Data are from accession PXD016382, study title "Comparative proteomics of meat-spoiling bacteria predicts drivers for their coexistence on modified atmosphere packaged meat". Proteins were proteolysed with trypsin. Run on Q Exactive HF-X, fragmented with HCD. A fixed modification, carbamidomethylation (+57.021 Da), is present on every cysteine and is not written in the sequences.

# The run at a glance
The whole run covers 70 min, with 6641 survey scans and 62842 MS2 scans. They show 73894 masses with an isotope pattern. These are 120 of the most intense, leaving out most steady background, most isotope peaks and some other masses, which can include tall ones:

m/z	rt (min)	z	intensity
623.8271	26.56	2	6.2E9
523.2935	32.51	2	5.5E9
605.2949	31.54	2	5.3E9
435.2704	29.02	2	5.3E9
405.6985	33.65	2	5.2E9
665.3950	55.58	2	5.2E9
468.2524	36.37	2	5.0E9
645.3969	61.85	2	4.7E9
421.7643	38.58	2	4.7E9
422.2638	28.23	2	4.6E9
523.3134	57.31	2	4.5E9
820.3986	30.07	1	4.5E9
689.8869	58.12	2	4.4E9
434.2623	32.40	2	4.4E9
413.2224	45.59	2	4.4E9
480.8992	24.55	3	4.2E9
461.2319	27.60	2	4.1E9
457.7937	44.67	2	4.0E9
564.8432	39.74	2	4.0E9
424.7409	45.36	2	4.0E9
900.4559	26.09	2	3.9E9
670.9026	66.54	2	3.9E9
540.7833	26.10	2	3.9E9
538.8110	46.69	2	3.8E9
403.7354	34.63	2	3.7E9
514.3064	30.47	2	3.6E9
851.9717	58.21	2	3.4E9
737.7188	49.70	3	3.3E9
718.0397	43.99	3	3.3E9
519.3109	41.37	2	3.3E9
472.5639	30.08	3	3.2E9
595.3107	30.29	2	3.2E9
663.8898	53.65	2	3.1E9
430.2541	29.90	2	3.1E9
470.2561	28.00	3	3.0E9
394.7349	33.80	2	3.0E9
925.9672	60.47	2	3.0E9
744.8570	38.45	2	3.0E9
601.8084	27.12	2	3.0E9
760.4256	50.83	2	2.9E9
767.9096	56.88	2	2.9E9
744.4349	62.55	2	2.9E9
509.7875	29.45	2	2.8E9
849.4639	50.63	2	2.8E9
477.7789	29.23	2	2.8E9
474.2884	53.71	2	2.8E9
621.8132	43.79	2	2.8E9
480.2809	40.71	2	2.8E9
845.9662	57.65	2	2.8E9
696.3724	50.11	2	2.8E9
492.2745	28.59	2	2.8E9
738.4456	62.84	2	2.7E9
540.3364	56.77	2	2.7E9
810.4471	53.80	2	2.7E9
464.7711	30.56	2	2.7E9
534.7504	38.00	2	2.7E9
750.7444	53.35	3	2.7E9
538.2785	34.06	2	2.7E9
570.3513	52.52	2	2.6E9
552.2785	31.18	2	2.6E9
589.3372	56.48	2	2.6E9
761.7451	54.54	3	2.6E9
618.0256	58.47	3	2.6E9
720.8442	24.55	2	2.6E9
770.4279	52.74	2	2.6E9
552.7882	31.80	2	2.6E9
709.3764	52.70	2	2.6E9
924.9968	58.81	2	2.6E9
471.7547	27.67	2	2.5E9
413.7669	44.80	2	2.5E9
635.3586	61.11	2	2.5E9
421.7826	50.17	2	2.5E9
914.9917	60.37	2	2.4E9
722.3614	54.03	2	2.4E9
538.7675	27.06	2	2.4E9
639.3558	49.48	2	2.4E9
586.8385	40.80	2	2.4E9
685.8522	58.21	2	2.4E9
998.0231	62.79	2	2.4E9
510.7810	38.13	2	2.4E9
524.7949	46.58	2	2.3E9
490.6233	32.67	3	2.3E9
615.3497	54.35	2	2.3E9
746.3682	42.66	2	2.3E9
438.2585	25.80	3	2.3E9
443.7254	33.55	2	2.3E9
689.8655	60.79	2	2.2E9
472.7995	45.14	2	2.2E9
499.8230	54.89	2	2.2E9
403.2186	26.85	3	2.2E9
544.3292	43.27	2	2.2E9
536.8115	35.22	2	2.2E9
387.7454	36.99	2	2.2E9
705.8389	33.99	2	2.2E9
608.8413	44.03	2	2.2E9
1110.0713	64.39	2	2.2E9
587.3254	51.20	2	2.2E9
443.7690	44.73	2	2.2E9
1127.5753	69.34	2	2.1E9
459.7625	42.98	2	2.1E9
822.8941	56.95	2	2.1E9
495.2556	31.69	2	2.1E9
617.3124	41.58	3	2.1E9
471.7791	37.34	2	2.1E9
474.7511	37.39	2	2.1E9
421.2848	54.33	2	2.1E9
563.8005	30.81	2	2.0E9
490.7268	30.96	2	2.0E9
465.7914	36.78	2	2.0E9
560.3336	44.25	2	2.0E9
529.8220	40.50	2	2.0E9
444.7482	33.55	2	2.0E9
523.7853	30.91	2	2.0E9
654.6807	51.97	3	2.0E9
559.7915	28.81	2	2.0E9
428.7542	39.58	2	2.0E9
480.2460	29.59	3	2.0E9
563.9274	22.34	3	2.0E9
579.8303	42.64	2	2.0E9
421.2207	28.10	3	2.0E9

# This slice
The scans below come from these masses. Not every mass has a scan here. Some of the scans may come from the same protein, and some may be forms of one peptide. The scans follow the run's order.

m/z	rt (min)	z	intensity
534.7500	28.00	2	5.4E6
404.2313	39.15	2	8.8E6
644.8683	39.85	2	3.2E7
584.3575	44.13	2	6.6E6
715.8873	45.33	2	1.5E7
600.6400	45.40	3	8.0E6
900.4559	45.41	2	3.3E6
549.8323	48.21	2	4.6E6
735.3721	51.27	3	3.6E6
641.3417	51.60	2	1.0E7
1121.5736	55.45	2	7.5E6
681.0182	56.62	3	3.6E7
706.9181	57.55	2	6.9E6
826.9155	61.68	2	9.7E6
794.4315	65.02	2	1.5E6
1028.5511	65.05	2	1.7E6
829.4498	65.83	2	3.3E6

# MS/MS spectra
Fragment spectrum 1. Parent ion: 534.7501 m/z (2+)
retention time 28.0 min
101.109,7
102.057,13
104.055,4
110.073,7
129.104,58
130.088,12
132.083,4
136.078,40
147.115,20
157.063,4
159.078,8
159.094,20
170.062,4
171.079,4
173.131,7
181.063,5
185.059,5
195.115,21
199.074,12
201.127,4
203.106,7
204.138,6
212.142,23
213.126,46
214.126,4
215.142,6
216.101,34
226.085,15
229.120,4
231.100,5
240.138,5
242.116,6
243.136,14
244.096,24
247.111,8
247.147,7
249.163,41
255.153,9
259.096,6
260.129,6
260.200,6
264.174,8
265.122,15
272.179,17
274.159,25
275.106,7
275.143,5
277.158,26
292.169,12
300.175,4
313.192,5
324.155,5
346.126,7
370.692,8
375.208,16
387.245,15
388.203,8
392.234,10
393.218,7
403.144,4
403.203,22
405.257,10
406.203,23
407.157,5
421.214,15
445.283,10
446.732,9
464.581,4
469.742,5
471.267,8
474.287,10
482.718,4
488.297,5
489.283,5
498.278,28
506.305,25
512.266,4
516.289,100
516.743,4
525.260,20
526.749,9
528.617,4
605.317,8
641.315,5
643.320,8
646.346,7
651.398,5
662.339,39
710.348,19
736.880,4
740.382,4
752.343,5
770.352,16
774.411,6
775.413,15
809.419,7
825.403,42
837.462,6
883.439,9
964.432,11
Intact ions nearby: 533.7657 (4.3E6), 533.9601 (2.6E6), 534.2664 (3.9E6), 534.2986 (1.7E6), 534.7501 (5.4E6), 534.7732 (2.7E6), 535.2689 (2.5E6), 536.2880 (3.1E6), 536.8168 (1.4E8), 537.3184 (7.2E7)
Peak identities: 147.115 y1 +K; 260.200 y2 +I; 445.283 y4 +GQ; 605.317 y5 +C; 662.339 y6 +G; 825.403 y7 +Y; 244.096 b2 +NE; 129.104 y1-H2O; 130.088 y1-NH3; 226.085 b2-H2O; 216.101 a2; 101.109 imm K; 102.057 imm E; 136.078 imm Y
Putative peptide: NEYGCGQIK
Confidence in the match: confident, 99%
Source protein: Uncharacterized protein (RAK27_15345, A0AAW9JT58)

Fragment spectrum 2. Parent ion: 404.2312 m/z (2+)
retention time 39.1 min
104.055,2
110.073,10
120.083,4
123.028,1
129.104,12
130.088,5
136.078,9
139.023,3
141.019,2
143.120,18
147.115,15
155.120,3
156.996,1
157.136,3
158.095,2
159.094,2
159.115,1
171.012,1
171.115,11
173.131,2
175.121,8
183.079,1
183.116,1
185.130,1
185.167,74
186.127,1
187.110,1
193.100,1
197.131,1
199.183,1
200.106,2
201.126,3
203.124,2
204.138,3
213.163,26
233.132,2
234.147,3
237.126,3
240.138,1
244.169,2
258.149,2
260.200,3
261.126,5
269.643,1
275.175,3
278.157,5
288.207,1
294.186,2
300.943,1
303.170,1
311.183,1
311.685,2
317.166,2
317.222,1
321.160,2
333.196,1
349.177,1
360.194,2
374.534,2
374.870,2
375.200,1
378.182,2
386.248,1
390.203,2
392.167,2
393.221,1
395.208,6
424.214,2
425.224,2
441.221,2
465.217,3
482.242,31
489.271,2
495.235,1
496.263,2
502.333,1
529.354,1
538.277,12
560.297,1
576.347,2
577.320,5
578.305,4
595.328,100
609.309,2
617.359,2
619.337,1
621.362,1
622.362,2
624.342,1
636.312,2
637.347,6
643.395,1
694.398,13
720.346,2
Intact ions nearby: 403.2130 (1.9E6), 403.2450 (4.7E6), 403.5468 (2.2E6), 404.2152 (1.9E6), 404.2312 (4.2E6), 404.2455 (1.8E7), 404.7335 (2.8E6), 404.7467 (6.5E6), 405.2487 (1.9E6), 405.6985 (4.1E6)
Peak identities: 147.115 y1 +K; 278.157 y2 +M; 441.221 y3 +Y; 538.277 y4 +P; 269.643 y4++; 637.347 y5 +V; 171.115 b2 +AV; 129.104 y1-H2O; 130.088 y1-NH3; 360.194 y6-NH3++; 143.120 a2; 104.055 imm M; 136.078 imm Y
Putative peptide: AVVPYMK
Confidence in the match: confident, 98%
Source protein: Glucose 1-dehydrogenase (RAK27_07250, A0AAW9K847)

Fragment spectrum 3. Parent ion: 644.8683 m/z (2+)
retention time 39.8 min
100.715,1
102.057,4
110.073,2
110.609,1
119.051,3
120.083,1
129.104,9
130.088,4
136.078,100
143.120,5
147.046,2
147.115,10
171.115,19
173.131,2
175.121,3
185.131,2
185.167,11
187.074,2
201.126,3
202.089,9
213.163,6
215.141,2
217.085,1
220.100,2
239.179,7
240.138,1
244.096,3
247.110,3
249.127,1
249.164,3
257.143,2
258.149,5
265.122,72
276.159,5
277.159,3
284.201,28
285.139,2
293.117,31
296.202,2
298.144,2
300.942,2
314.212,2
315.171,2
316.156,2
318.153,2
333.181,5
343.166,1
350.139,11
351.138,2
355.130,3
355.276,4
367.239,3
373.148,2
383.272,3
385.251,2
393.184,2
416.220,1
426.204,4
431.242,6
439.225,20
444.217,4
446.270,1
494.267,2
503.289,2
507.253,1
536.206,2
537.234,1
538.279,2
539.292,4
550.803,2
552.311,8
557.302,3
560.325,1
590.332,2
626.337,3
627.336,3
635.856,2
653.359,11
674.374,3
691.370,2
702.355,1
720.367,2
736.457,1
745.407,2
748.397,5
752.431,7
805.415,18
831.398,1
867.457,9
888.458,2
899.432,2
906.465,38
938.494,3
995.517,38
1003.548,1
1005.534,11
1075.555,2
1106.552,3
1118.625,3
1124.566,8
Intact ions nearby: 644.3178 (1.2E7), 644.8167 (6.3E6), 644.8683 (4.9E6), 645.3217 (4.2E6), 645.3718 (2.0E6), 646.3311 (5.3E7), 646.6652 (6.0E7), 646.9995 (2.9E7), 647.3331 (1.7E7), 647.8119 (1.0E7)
Peak identities: 147.115 y1 +K; 276.159 y2 +E; 333.181 y3 +G; 446.270 y4 +I; 503.289 y5 +G; 691.370 y7 +TS; 748.397 y8 +G; 805.415 y9 +G; 906.465 y10 +T; 1005.534 y11 +V; 1118.625 y12 +L; 171.115 b2 +VA; 284.201 b3 +L; 383.272 b4 +V; 129.104 y1-H2O; 130.088 y1-NH3; 258.149 y2-H2O; 315.171 y3-H2O; 316.156 y3-NH3; 888.458 y10-H2O; 494.267 y11-H2O++; 550.803 y12-H2O++; 143.120 a2; 355.276 a4; 635.856 prec-H2O++; 296.202 int LVT-H2O; 314.212 int LVT; 385.251 int ALVT; 102.057 imm E
Putative peptide: VALVTGGTSGIGEK
Confidence in the match: confident, 99%
Source protein: Glucose 1-dehydrogenase (RAK27_07250, A0AAW9K847)
Probable second peptide in the scan: YEGADVTIYEK/2 at m/z 644.32, with 293.117 b2; 350.139 b3; 439.225 y3; 536.206 b5; 552.311 y4; 653.359 y5; 752.431 y6; 867.457 y7; 938.494 y8; 995.517 y9; 1124.566 y10

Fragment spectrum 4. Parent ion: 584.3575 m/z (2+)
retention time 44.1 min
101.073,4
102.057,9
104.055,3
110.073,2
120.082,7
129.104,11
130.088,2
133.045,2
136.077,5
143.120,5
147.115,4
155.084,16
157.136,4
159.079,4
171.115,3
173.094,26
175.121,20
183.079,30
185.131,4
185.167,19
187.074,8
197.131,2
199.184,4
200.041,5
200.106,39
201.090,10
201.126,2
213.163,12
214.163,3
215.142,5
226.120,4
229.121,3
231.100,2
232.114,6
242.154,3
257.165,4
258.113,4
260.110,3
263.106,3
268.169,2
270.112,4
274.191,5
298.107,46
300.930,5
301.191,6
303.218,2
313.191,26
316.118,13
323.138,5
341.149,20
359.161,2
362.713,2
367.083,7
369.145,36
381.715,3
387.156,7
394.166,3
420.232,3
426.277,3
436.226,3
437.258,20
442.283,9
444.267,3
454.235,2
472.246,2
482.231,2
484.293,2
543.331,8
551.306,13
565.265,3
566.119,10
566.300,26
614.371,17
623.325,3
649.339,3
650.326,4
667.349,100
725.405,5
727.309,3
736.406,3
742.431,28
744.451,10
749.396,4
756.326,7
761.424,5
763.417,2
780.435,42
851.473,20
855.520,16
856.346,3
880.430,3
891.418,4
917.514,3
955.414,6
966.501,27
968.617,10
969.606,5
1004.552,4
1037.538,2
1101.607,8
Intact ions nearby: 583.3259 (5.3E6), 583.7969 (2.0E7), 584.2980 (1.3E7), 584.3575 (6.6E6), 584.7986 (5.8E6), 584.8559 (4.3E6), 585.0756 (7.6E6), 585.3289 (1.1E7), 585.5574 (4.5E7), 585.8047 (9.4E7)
Peak identities: 175.121 y1 +R; 442.283 y4 +PLG; 543.331 y5 +T; 614.371 y6 +A; 742.431 y7 +Q; 855.520 y8 +I; 200.106 b2 +AQ; 313.191 b3 +L; 426.277 b4 +I; 725.405 y7-NH3; 362.713 y7-H2O++; 183.079 b2-NH3; 268.169 int PLG; 101.073 imm Q
Putative peptide: AQLIQATPLGR
Confidence in the match: confident, 99%
Source protein: Glucose 1-dehydrogenase (RAK27_07250, A0AAW9K847)

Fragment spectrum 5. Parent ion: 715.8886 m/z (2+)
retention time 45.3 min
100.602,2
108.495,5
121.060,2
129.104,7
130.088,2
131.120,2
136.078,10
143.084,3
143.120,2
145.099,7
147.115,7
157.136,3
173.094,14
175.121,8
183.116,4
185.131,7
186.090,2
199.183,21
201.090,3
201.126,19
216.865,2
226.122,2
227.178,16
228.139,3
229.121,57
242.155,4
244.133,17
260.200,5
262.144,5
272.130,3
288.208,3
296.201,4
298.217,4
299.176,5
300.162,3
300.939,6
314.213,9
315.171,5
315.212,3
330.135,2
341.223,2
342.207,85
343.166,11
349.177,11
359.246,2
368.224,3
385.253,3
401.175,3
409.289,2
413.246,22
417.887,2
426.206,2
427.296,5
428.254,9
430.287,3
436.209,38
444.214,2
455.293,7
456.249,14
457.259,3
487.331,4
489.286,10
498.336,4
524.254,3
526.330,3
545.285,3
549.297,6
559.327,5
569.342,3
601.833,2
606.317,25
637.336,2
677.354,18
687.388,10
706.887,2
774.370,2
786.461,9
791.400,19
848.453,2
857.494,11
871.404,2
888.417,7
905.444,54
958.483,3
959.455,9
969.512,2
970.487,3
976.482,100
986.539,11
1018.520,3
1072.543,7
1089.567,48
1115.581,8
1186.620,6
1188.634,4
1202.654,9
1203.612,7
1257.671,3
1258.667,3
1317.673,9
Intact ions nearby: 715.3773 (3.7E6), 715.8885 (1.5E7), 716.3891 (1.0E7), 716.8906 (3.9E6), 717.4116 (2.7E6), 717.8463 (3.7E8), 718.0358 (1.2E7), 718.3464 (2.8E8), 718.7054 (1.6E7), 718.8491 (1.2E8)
Peak identities: 147.115 y1 +K; 262.144 y2 +D; 349.177 y3 +S; 436.209 y4 +S; 549.297 y5 +I; 606.317 y6 +G; 677.354 y7 +A; 791.400 y8 +N; 905.444 y9 +N; 976.482 y10 +A; 1089.567 y11 +L; 545.285 y11++; 1202.654 y12 +I; 601.833 y12++; 1317.673 y13 +D; 229.121 b2 +ID; 342.207 b3 +I; 455.293 b4 +L; 526.330 b5 +A; 129.104 y1-H2O; 130.088 y1-NH3; 244.133 y2-H2O; 774.370 y8-NH3; 888.417 y9-NH3; 959.455 y10-NH3; 1072.543 y11-NH3; 201.126 a2; 314.213 a3; 427.296 a4; 498.336 a5; 706.887 prec-H2O++; 157.136 int LA-CO; 185.131 int LA; 186.090 int AN; 199.183 int IL-CO; 227.178 int IL; 242.155 int AGI; 298.217 int ILA; 299.176 int LAN; 413.246 int DILA
Putative peptide: IDILANNAGISSDK
Confidence in the match: confident, 99%
Source protein: Glucose 1-dehydrogenase (RAK27_07250, A0AAW9K847)

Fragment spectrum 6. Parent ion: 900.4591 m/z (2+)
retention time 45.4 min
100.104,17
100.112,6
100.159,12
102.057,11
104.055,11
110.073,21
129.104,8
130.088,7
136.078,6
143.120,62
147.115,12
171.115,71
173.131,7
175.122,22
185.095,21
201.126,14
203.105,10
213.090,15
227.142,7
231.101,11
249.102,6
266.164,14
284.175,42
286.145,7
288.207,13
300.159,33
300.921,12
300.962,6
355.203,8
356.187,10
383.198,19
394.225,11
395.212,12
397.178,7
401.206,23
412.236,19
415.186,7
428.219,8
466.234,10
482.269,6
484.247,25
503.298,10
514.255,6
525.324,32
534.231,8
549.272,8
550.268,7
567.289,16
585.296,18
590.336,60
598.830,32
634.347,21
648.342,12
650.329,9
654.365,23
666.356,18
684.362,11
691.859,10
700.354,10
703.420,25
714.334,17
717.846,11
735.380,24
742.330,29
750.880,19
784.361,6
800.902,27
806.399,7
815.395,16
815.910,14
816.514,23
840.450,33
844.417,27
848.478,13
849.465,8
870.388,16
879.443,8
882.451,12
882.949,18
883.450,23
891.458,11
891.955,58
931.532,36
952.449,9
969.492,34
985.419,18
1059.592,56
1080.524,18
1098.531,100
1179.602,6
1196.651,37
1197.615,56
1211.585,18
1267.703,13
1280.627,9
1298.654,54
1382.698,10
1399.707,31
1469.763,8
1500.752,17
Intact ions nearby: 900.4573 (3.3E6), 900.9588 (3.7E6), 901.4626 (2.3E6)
Peak identities: 147.115 y1 +K; 284.175 y2 +H; 412.236 y3 +Q; 525.324 y4 +L; 654.365 y5 +E; 840.450 y6 +W; 969.492 y7 +E; 1098.531 y8 +Q[Deamidated]; 1197.615 y9 +V; 1298.654 y10 +T; 1399.707 y11 +T; 700.354 y11++; 1500.752 y12 +T; 750.880 y12++; 815.395 y13++ +E; 171.115 b2 +GL; 300.159 b3 +E; 401.206 b4 +T; 129.104 y1-H2O; 130.088 y1-NH3; 266.164 y2-H2O; 394.225 y3-H2O; 395.212 y3-NH3; 1080.524 y8-H2O; 1179.602 y9-H2O; 806.399 y13-H2O++; 383.198 b4-H2O; 484.247 b5-H2O; 585.296 b6-H2O; 684.362 b7-H2O; 143.120 a2; 891.458 prec-H2O++; 173.131 int TV-CO; 185.095 int TT-H2O; 201.126 int TV; 203.105 int TT; 213.090 int ET-H2O; 231.101 int ET; 102.057 imm E; 110.073 imm H
Putative peptide: GLETTTVQ[Deamidated]EWELQHK
Confidence in the match: confident, 99%
Source protein: Glucose 1-dehydrogenase (RAK27_07250, A0AAW9K847)

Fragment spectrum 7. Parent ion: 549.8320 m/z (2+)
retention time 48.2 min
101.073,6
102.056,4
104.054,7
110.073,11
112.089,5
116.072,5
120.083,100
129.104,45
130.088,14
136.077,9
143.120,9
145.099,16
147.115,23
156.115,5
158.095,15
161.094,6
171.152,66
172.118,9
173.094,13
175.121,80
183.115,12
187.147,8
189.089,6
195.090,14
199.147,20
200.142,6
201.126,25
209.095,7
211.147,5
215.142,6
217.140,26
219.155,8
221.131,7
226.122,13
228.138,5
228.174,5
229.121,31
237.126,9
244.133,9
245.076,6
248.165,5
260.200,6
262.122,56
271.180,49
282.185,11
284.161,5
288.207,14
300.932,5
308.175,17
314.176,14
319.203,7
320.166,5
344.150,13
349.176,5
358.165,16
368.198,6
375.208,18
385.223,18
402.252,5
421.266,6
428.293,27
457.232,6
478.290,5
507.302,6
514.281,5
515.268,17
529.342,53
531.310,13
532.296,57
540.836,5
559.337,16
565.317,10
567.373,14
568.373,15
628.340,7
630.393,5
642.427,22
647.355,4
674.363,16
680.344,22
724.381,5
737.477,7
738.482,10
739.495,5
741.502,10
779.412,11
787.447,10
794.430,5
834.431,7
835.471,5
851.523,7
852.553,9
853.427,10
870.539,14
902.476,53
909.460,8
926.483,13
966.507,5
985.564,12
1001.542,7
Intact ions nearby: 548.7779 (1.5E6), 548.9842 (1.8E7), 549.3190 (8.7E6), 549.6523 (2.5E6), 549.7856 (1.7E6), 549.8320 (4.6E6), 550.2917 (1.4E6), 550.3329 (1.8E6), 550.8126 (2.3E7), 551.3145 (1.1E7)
Peak identities: 147.115 y1 +K; 248.165 y2 +T; 319.203 y3 +A; 529.342 y5 +PL; 642.427 y6 +I; 741.502 y7 +V; 870.539 y8 +E; 985.564 y9 +D; 229.121 b2 +LD; 358.165 b3 +E; 457.232 b4 +V; 129.104 y1-H2O; 130.088 y1-NH3; 201.126 a2; 102.056 imm E
Putative peptide: LDEVIPLATK
Confidence in the match: confident, 99%
Source protein: Energy-coupling factor transporter ATPase (RAK27_04010, A0AAW9JVY5)
Probable second peptide in the scan: TAFVDYLNR/2 at m/z 549.79, with 173.094 b2; 175.121 y1; 320.166 b3; 402.252 y3; 565.317 y4; 680.344 y5; 779.412 y6; 926.483 y7

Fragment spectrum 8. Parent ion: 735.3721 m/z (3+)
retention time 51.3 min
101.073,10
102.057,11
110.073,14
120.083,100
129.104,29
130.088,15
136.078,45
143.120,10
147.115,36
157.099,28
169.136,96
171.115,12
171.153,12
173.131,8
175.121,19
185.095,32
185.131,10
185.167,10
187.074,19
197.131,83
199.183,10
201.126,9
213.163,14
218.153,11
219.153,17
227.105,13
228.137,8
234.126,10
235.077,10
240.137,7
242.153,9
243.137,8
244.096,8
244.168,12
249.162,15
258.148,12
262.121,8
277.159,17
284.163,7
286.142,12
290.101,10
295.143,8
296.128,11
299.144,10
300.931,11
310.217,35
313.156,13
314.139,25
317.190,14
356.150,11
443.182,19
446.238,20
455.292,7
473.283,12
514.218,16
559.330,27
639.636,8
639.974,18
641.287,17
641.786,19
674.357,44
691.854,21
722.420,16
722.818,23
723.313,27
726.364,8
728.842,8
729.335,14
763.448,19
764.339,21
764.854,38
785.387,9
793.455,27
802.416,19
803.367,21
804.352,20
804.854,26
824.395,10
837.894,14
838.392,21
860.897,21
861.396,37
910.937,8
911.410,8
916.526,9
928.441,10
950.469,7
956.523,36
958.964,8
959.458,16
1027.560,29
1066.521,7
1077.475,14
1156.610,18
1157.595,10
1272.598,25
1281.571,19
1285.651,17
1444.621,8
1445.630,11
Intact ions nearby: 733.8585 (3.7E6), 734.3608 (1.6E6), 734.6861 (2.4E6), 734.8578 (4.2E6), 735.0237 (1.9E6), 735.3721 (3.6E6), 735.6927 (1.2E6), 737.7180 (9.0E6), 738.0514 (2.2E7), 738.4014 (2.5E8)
Peak identities: nothing assigned
Putative peptide: not identified

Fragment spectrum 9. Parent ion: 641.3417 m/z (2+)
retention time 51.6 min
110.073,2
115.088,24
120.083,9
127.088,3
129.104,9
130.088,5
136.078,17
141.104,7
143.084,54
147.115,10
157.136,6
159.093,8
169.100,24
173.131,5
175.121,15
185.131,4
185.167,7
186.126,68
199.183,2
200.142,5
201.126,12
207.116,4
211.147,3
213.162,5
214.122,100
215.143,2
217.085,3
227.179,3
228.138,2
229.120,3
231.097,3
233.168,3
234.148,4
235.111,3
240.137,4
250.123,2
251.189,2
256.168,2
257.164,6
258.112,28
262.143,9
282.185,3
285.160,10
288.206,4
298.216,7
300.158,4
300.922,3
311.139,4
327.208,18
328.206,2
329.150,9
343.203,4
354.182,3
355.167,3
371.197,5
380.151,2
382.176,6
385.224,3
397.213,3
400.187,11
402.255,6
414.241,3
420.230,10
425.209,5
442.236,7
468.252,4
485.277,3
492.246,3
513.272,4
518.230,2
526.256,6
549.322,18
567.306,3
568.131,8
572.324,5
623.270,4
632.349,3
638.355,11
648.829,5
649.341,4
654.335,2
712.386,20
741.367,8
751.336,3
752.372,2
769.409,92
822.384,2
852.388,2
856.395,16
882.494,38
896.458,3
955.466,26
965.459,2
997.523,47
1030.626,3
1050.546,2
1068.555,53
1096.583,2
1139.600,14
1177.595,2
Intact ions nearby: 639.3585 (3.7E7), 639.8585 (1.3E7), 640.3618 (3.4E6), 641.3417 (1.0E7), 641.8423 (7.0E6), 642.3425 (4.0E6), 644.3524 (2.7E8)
Peak identities: 175.121 y1 +R; 288.206 y2 +I; 402.255 y3 +N; 549.322 y4 +F; 712.386 y5 +Y; 769.409 y6 +G; 882.494 y7 +L; 997.523 y8 +D; 1068.555 y9 +A; 1139.600 y10 +A; 143.084 b2 +AA; 214.122 b3 +A; 285.160 b4 +A; 400.187 b5 +D; 513.272 b6 +L; 385.224 y3-NH3; 1050.546 y9-H2O; 382.176 b5-H2O; 115.088 a2; 186.126 a3; 257.164 a4; 485.277 a6; 200.142 int NI-CO; 201.126 int DL-CO; 228.138 int NI; 229.120 int DL; 258.112 int AAD; 300.158 int ADL; 329.150 int AAAD; 371.197 int AADL; 120.083 imm F; 136.078 imm Y
Putative peptide: AAAADLGYFNIR
Confidence in the match: confident, 99%
Source protein: Glucose 1-dehydrogenase (RAK27_07250, A0AAW9K847)
Probable second peptide in the scan: NVIVDSSFWSK/2 at m/z 641.33, with 147.115 y1; 234.148 y2; 327.208 b3; 420.230 y3; 654.335 y5; 741.367 y6; 856.395 y7; 955.466 y8

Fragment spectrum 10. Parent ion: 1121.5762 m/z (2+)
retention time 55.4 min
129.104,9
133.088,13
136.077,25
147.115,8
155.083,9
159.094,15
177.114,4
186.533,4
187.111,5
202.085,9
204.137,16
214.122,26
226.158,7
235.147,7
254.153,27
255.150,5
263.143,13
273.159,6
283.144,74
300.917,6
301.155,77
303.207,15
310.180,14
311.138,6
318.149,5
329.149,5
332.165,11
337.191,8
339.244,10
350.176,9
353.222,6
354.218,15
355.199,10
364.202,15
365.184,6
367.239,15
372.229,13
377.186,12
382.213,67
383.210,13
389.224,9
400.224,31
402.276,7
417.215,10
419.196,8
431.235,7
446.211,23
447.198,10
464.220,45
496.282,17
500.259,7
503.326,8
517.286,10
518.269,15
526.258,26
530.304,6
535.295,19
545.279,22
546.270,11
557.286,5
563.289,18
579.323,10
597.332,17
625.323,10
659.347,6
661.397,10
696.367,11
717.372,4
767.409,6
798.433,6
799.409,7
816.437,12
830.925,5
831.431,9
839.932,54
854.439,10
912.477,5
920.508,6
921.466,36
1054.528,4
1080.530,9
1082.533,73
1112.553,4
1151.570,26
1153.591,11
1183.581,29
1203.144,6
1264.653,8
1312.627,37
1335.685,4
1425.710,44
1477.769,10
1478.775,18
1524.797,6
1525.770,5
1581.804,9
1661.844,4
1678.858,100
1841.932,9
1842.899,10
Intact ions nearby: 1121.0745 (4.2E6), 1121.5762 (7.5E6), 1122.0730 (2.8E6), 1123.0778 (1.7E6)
Peak identities: 147.115 y1 +K; 310.180 y2 +Y; 526.258 y4 +SE; 625.323 y5 +V; 696.367 y6 +A; 767.409 y7 +A; 854.439 y8 +S; 1082.533 y10 +PM; 1183.581 y11 +T; 1312.627 y12 +E; 1425.710 y13 +I; 1581.804 y15 +GV; 1678.858 y16 +P; 839.932 y16++; 1841.932 y17 +Y; 921.466 y17++; 214.122 b2 +VN; 301.155 b3 +S; 400.224 b4 +V; 563.289 b5 +Y; 717.372 b7 +PG; 816.437 b8 +V; 129.104 y1-H2O; 1661.844 y16-NH3; 830.925 y16-H2O++; 283.144 b3-H2O; 382.213 b4-H2O; 545.279 b5-H2O; 799.409 b8-NH3; 273.159 a3; 372.229 a4; 535.295 a5; 1112.553 prec-NH3++; 155.083 int PG; 187.111 int SV; 202.085 int NS; 235.147 int VY-CO; 254.153 int PGV; 263.143 int VY; 318.149 int YPG; 332.165 int SVY-H2O; 350.176 int SVY; 367.239 int PGVI; 464.220 int NSVY; 496.282 int PGVIE; 557.286 int PMSAAV; 597.332 int PGVIET; 136.077 imm Y; 831.431 y16-H2O++ 13C
Putative peptide: VNSVYPGVIETPMSAAVSEYK isolated at M+1
Confidence in the match: confident, 99%
Source protein: Glucose 1-dehydrogenase (RAK27_07250, A0AAW9K847)

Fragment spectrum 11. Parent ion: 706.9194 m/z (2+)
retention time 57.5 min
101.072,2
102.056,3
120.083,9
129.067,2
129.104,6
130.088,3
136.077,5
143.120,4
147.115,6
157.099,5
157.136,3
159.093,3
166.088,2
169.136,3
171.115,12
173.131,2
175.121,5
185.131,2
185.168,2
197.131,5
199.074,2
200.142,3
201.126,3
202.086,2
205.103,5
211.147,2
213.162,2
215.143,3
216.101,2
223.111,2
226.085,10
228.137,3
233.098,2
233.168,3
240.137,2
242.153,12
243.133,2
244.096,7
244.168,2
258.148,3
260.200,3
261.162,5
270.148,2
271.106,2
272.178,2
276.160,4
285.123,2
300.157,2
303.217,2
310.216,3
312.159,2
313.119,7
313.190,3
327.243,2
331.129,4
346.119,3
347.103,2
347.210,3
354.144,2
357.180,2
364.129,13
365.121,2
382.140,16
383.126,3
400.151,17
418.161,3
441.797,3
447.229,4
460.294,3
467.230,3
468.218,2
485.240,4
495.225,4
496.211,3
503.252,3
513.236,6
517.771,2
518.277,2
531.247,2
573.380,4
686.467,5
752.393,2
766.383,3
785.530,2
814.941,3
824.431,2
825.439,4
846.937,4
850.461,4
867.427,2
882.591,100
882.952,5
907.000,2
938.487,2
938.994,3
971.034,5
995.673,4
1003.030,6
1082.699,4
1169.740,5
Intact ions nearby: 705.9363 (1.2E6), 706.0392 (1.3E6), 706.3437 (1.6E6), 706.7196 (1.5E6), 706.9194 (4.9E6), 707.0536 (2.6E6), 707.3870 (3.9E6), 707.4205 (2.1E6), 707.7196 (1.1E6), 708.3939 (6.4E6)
Peak identities: 175.121 y1 +R; 347.210 y3 +TA; 460.294 y4 +L; 573.380 y5 +L; 686.467 y6 +I; 785.530 y7 +V; 882.591 y8 +P; 441.797 y8++; 995.673 y9 +I; 1082.699 y10 +S; 1169.740 y11 +S; 244.096 b2 +EN; 331.129 b3 +S; 418.161 b4 +S; 531.247 b5 +I; 226.085 b2-H2O; 313.119 b3-H2O; 400.151 b4-H2O; 513.236 b5-H2O; 102.056 a1; 216.101 a2; 503.252 a5; 169.136 int PV-CO; 173.131 int SI-CO; 185.168 int VI-CO; 197.131 int PV; 201.126 int SI; 202.086 int NS; 211.147 int IP; 213.162 int VI; 215.143 int LT; 310.216 int IPV
Putative peptide: ENSSIPVILLTAR
Confidence in the match: confident, 99%
Source protein: Heme response regulator HssR (RAK27_06165, A0AAW9JP44)

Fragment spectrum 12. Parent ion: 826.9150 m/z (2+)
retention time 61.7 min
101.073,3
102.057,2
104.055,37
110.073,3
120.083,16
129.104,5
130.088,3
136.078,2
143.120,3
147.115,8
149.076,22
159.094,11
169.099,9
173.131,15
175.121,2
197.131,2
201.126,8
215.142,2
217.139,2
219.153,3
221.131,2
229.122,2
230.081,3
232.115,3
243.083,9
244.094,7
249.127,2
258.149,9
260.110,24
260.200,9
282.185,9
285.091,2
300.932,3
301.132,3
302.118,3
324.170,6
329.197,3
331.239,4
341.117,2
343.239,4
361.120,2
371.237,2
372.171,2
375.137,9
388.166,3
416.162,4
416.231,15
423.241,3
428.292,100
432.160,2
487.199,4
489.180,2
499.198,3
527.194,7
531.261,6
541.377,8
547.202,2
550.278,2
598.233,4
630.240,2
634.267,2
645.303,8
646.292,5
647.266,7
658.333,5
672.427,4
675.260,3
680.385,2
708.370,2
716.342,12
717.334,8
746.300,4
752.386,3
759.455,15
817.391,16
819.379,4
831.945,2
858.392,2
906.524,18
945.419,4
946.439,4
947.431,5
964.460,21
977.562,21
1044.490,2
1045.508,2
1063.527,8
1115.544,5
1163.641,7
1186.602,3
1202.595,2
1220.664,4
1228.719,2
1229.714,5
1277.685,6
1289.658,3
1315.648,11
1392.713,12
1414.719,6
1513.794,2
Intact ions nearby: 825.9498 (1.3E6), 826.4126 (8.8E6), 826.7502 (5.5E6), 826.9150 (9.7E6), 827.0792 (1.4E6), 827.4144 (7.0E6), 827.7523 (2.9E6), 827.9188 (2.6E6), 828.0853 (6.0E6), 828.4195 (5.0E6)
Peak identities: nothing assigned
Putative peptide: unknown

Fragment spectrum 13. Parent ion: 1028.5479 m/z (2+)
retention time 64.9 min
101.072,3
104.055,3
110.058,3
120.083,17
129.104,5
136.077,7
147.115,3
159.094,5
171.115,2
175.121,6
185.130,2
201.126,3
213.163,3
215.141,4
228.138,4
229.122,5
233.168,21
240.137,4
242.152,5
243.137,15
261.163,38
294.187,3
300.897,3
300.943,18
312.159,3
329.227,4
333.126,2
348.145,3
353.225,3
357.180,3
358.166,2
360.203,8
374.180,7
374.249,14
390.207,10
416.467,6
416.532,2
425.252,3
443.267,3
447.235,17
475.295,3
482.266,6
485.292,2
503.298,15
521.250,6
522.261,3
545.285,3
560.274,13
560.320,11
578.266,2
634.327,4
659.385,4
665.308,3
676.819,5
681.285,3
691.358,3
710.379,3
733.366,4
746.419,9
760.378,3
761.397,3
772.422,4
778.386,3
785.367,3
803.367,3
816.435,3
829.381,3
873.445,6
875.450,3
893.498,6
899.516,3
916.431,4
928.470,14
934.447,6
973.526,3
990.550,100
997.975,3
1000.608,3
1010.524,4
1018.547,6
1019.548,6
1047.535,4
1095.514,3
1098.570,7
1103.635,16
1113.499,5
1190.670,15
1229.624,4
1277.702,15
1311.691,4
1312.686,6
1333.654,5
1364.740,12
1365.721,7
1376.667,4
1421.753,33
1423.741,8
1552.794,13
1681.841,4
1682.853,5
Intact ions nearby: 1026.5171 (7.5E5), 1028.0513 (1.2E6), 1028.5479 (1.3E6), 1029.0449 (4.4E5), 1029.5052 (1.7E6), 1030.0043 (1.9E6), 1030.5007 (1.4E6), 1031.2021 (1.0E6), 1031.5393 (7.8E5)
Peak identities: 175.121 y1 +R; 360.203 y3 +GQ; 447.235 y4 +S; 560.320 y5 +L; 659.385 y6 +V; 746.419 y7 +S; 893.498 y8 +F; 990.550 y9 +P; 1103.635 y10 +L; 1190.670 y11 +S; 1277.702 y12 +S; 1364.740 y13 +S; 1421.753 y14 +G; 1552.794 y15 +M; 1681.841 y16 +E; 261.163 b2 +LF; 374.249 b3 +L; 503.298 b4 +E; 634.327 b5 +M; 691.358 b6 +G; 778.386 b7 +S; 973.526 y9-NH3; 760.378 b7-H2O; 934.447 b9-H2O; 1047.535 b10-H2O; 233.168 a2; 475.295 a4; 201.126 int SL; 213.163 int VL; 215.141 int LE-CO; 243.137 int LE; 374.180 int LEM; 390.207 int FLE; 521.250 int FLEM; 101.072 imm Q; 104.055 imm M; 120.083 imm F; 1682.853 y16 13C
Putative peptide: LFLEMGSSSLPFSVLSGQR isolated at M+1
Confidence in the match: confident, 99%
Source protein: Energy-coupling factor transporter ATPase (RAK27_04010, A0AAW9JVY5)

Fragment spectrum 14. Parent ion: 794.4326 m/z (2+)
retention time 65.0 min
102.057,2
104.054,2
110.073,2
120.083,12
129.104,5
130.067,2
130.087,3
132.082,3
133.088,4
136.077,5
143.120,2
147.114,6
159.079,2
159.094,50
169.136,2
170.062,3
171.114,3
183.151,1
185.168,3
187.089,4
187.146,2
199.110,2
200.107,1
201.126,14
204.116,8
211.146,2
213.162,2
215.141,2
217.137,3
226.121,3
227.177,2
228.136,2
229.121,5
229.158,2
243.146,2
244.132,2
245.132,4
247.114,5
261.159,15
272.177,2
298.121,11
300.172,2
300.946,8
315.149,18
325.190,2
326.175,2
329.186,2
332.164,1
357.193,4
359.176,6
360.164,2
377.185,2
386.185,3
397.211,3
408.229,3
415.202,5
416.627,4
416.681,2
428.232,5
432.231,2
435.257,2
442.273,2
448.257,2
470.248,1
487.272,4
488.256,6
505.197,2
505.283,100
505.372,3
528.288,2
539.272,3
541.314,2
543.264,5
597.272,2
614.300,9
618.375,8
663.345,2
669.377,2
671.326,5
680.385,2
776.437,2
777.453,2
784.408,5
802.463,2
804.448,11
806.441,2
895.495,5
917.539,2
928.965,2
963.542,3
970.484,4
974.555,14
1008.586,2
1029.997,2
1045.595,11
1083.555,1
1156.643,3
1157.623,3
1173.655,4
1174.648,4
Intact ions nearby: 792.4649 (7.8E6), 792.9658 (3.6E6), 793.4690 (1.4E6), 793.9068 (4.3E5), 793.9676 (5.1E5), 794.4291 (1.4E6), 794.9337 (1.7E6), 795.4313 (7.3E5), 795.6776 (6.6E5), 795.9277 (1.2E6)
Peak identities: 147.114 y1 +K; 261.159 y2 +N; 408.229 y3 +F; 505.283 y4 +P; 618.375 y5 +I; 804.448 y6 +W; 917.539 y7 +I; 974.555 y8 +G; 1045.595 y9 +A; 1173.655 y10 +Q; 229.121 b2 +DI; 415.202 b3 +W; 543.264 b4 +Q; 614.300 b5 +A; 671.326 b6 +G; 784.408 b7 +I; 970.484 b8 +W; 129.104 y1-H2O; 130.087 y1-NH3; 243.146 y2-H2O; 244.132 y2-NH3; 487.272 y4-H2O; 488.256 y4-NH3; 597.272 b5-NH3; 201.126 a2; 143.120 int GI-CO; 171.114 int GI; 183.151 int IP-CO; 200.107 int QA; 211.146 int IP; 217.137 int PF-CO; 245.132 int PF; 272.177 int IW-CO; 300.172 int IW; 315.149 int WQ; 359.176 int PFN; 386.185 int WQA; 428.232 int IWQ; 120.083 imm F; 159.094 imm W; 1174.648 y10 13C
Putative peptide: DIWQAGIWIPFNK
Confidence in the match: confident, 99%
Source protein: Uncharacterized protein (RAK27_15345, A0AAW9JT58)

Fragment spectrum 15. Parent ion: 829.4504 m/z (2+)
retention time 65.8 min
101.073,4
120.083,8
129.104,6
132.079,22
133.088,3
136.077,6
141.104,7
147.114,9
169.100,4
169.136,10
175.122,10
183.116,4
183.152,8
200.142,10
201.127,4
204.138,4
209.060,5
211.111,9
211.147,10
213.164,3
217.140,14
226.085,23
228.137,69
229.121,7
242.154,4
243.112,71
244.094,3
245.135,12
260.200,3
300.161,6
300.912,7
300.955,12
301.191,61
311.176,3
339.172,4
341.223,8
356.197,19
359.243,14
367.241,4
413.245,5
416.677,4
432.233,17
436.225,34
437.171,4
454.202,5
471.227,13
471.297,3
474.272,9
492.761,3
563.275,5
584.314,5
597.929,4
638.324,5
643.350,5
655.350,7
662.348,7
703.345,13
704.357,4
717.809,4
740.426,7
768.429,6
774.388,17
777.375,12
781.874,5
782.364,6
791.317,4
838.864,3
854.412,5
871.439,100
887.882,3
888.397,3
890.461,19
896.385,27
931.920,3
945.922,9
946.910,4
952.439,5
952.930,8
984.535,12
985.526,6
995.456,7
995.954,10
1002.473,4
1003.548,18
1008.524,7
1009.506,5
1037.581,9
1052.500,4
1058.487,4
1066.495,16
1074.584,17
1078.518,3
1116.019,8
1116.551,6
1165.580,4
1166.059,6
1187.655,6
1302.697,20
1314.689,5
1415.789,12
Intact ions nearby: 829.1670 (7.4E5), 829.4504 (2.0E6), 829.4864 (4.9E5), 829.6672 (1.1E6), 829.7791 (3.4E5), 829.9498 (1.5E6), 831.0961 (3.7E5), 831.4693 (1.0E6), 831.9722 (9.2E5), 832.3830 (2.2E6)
Peak identities: 147.114 y1 +K; 204.138 y2 +G; 301.191 y3 +P; 432.233 y4 +M; 563.275 y5 +M; 662.348 y6 +V; 777.375 y7 +D; 890.461 y8 +L; 1003.548 y9 +I; 1074.584 y10 +A; 1302.697 y12 +DL; 1415.789 y13 +I; 243.112 b2 +NQ; 356.197 b3 +I; 471.227 b4 +D; 584.314 b5 +L; 655.350 b6 +A; 768.429 b7 +I; 129.104 y1-H2O; 985.526 y9-H2O; 226.085 b2-NH3; 339.172 b3-NH3; 454.202 b4-NH3; 638.324 b6-NH3; 300.161 int DLA; 413.245 int IDLA; 101.073 imm Q
Putative peptide: NQIDLAILDVMMPGK
Confidence in the match: confident, 99%
Source protein: Heme response regulator HssR (RAK27_06165, A0AAW9JP44)

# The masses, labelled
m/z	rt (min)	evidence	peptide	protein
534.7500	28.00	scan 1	NEYGCGQIK	Uncharacterized protein (A0AAW9JT58)
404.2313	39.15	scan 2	AVVPYMK	Glucose 1-dehydrogenase (A0AAW9K847)
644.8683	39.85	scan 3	VALVTGGTSGIGEK	Glucose 1-dehydrogenase (A0AAW9K847)
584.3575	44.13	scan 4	AQLIQATPLGR	Glucose 1-dehydrogenase (A0AAW9K847)
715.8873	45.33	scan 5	IDILANNAGISSDK	Glucose 1-dehydrogenase (A0AAW9K847)
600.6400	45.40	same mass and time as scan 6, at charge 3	GLETTTVQ[Deamidated]EWELQHK	Glucose 1-dehydrogenase (A0AAW9K847)
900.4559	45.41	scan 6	GLETTTVQ[Deamidated]EWELQHK	Glucose 1-dehydrogenase (A0AAW9K847)
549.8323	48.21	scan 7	LDEVIPLATK	Energy-coupling factor transporter ATPase (A0AAW9JVY5)
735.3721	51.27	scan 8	unlabelled	-
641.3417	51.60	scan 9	AAAADLGYFNIR	Glucose 1-dehydrogenase (A0AAW9K847)
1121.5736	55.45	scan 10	VNSVYPGVIETPMSAAVSEYK isolated at M+1	Glucose 1-dehydrogenase (A0AAW9K847)
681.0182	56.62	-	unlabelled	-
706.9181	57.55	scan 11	ENSSIPVILLTAR	Heme response regulator HssR (A0AAW9JP44)
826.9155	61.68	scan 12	unlabelled	-
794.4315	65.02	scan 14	DIWQAGIWIPFNK	Uncharacterized protein (A0AAW9JT58)
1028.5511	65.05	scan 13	LFLEMGSSSLPFSVLSGQR isolated at M+1	Energy-coupling factor transporter ATPase (A0AAW9JVY5)
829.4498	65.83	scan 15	NQIDLAILDVMMPGK	Heme response regulator HssR (A0AAW9JP44)

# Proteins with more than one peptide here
- Scans 1 and 14: 2 peptides of Uncharacterized protein (RAK27_15345, A0AAW9JT58). These scans cover residues 10-18 and 55-67 of its 86 residues.
- Scans 2, 3, 4, 5, 6, 9 and 10: 7 peptides of Glucose 1-dehydrogenase (RAK27_07250, A0AAW9K847). These scans cover residues 8-21, 79-107, 119-125, 162-194 and 198-208 of its 244 residues.
- Scans 7 and 13: 2 peptides of Energy-coupling factor transporter ATPase (RAK27_04010, A0AAW9JVY5). These scans cover residues 203-212 and 250-268 of its 546 residues.
- Scans 11 and 15: 2 peptides of Heme response regulator HssR (RAK27_06165, A0AAW9JP44). These scans cover residues 44-58 and 69-81 of its 223 residues.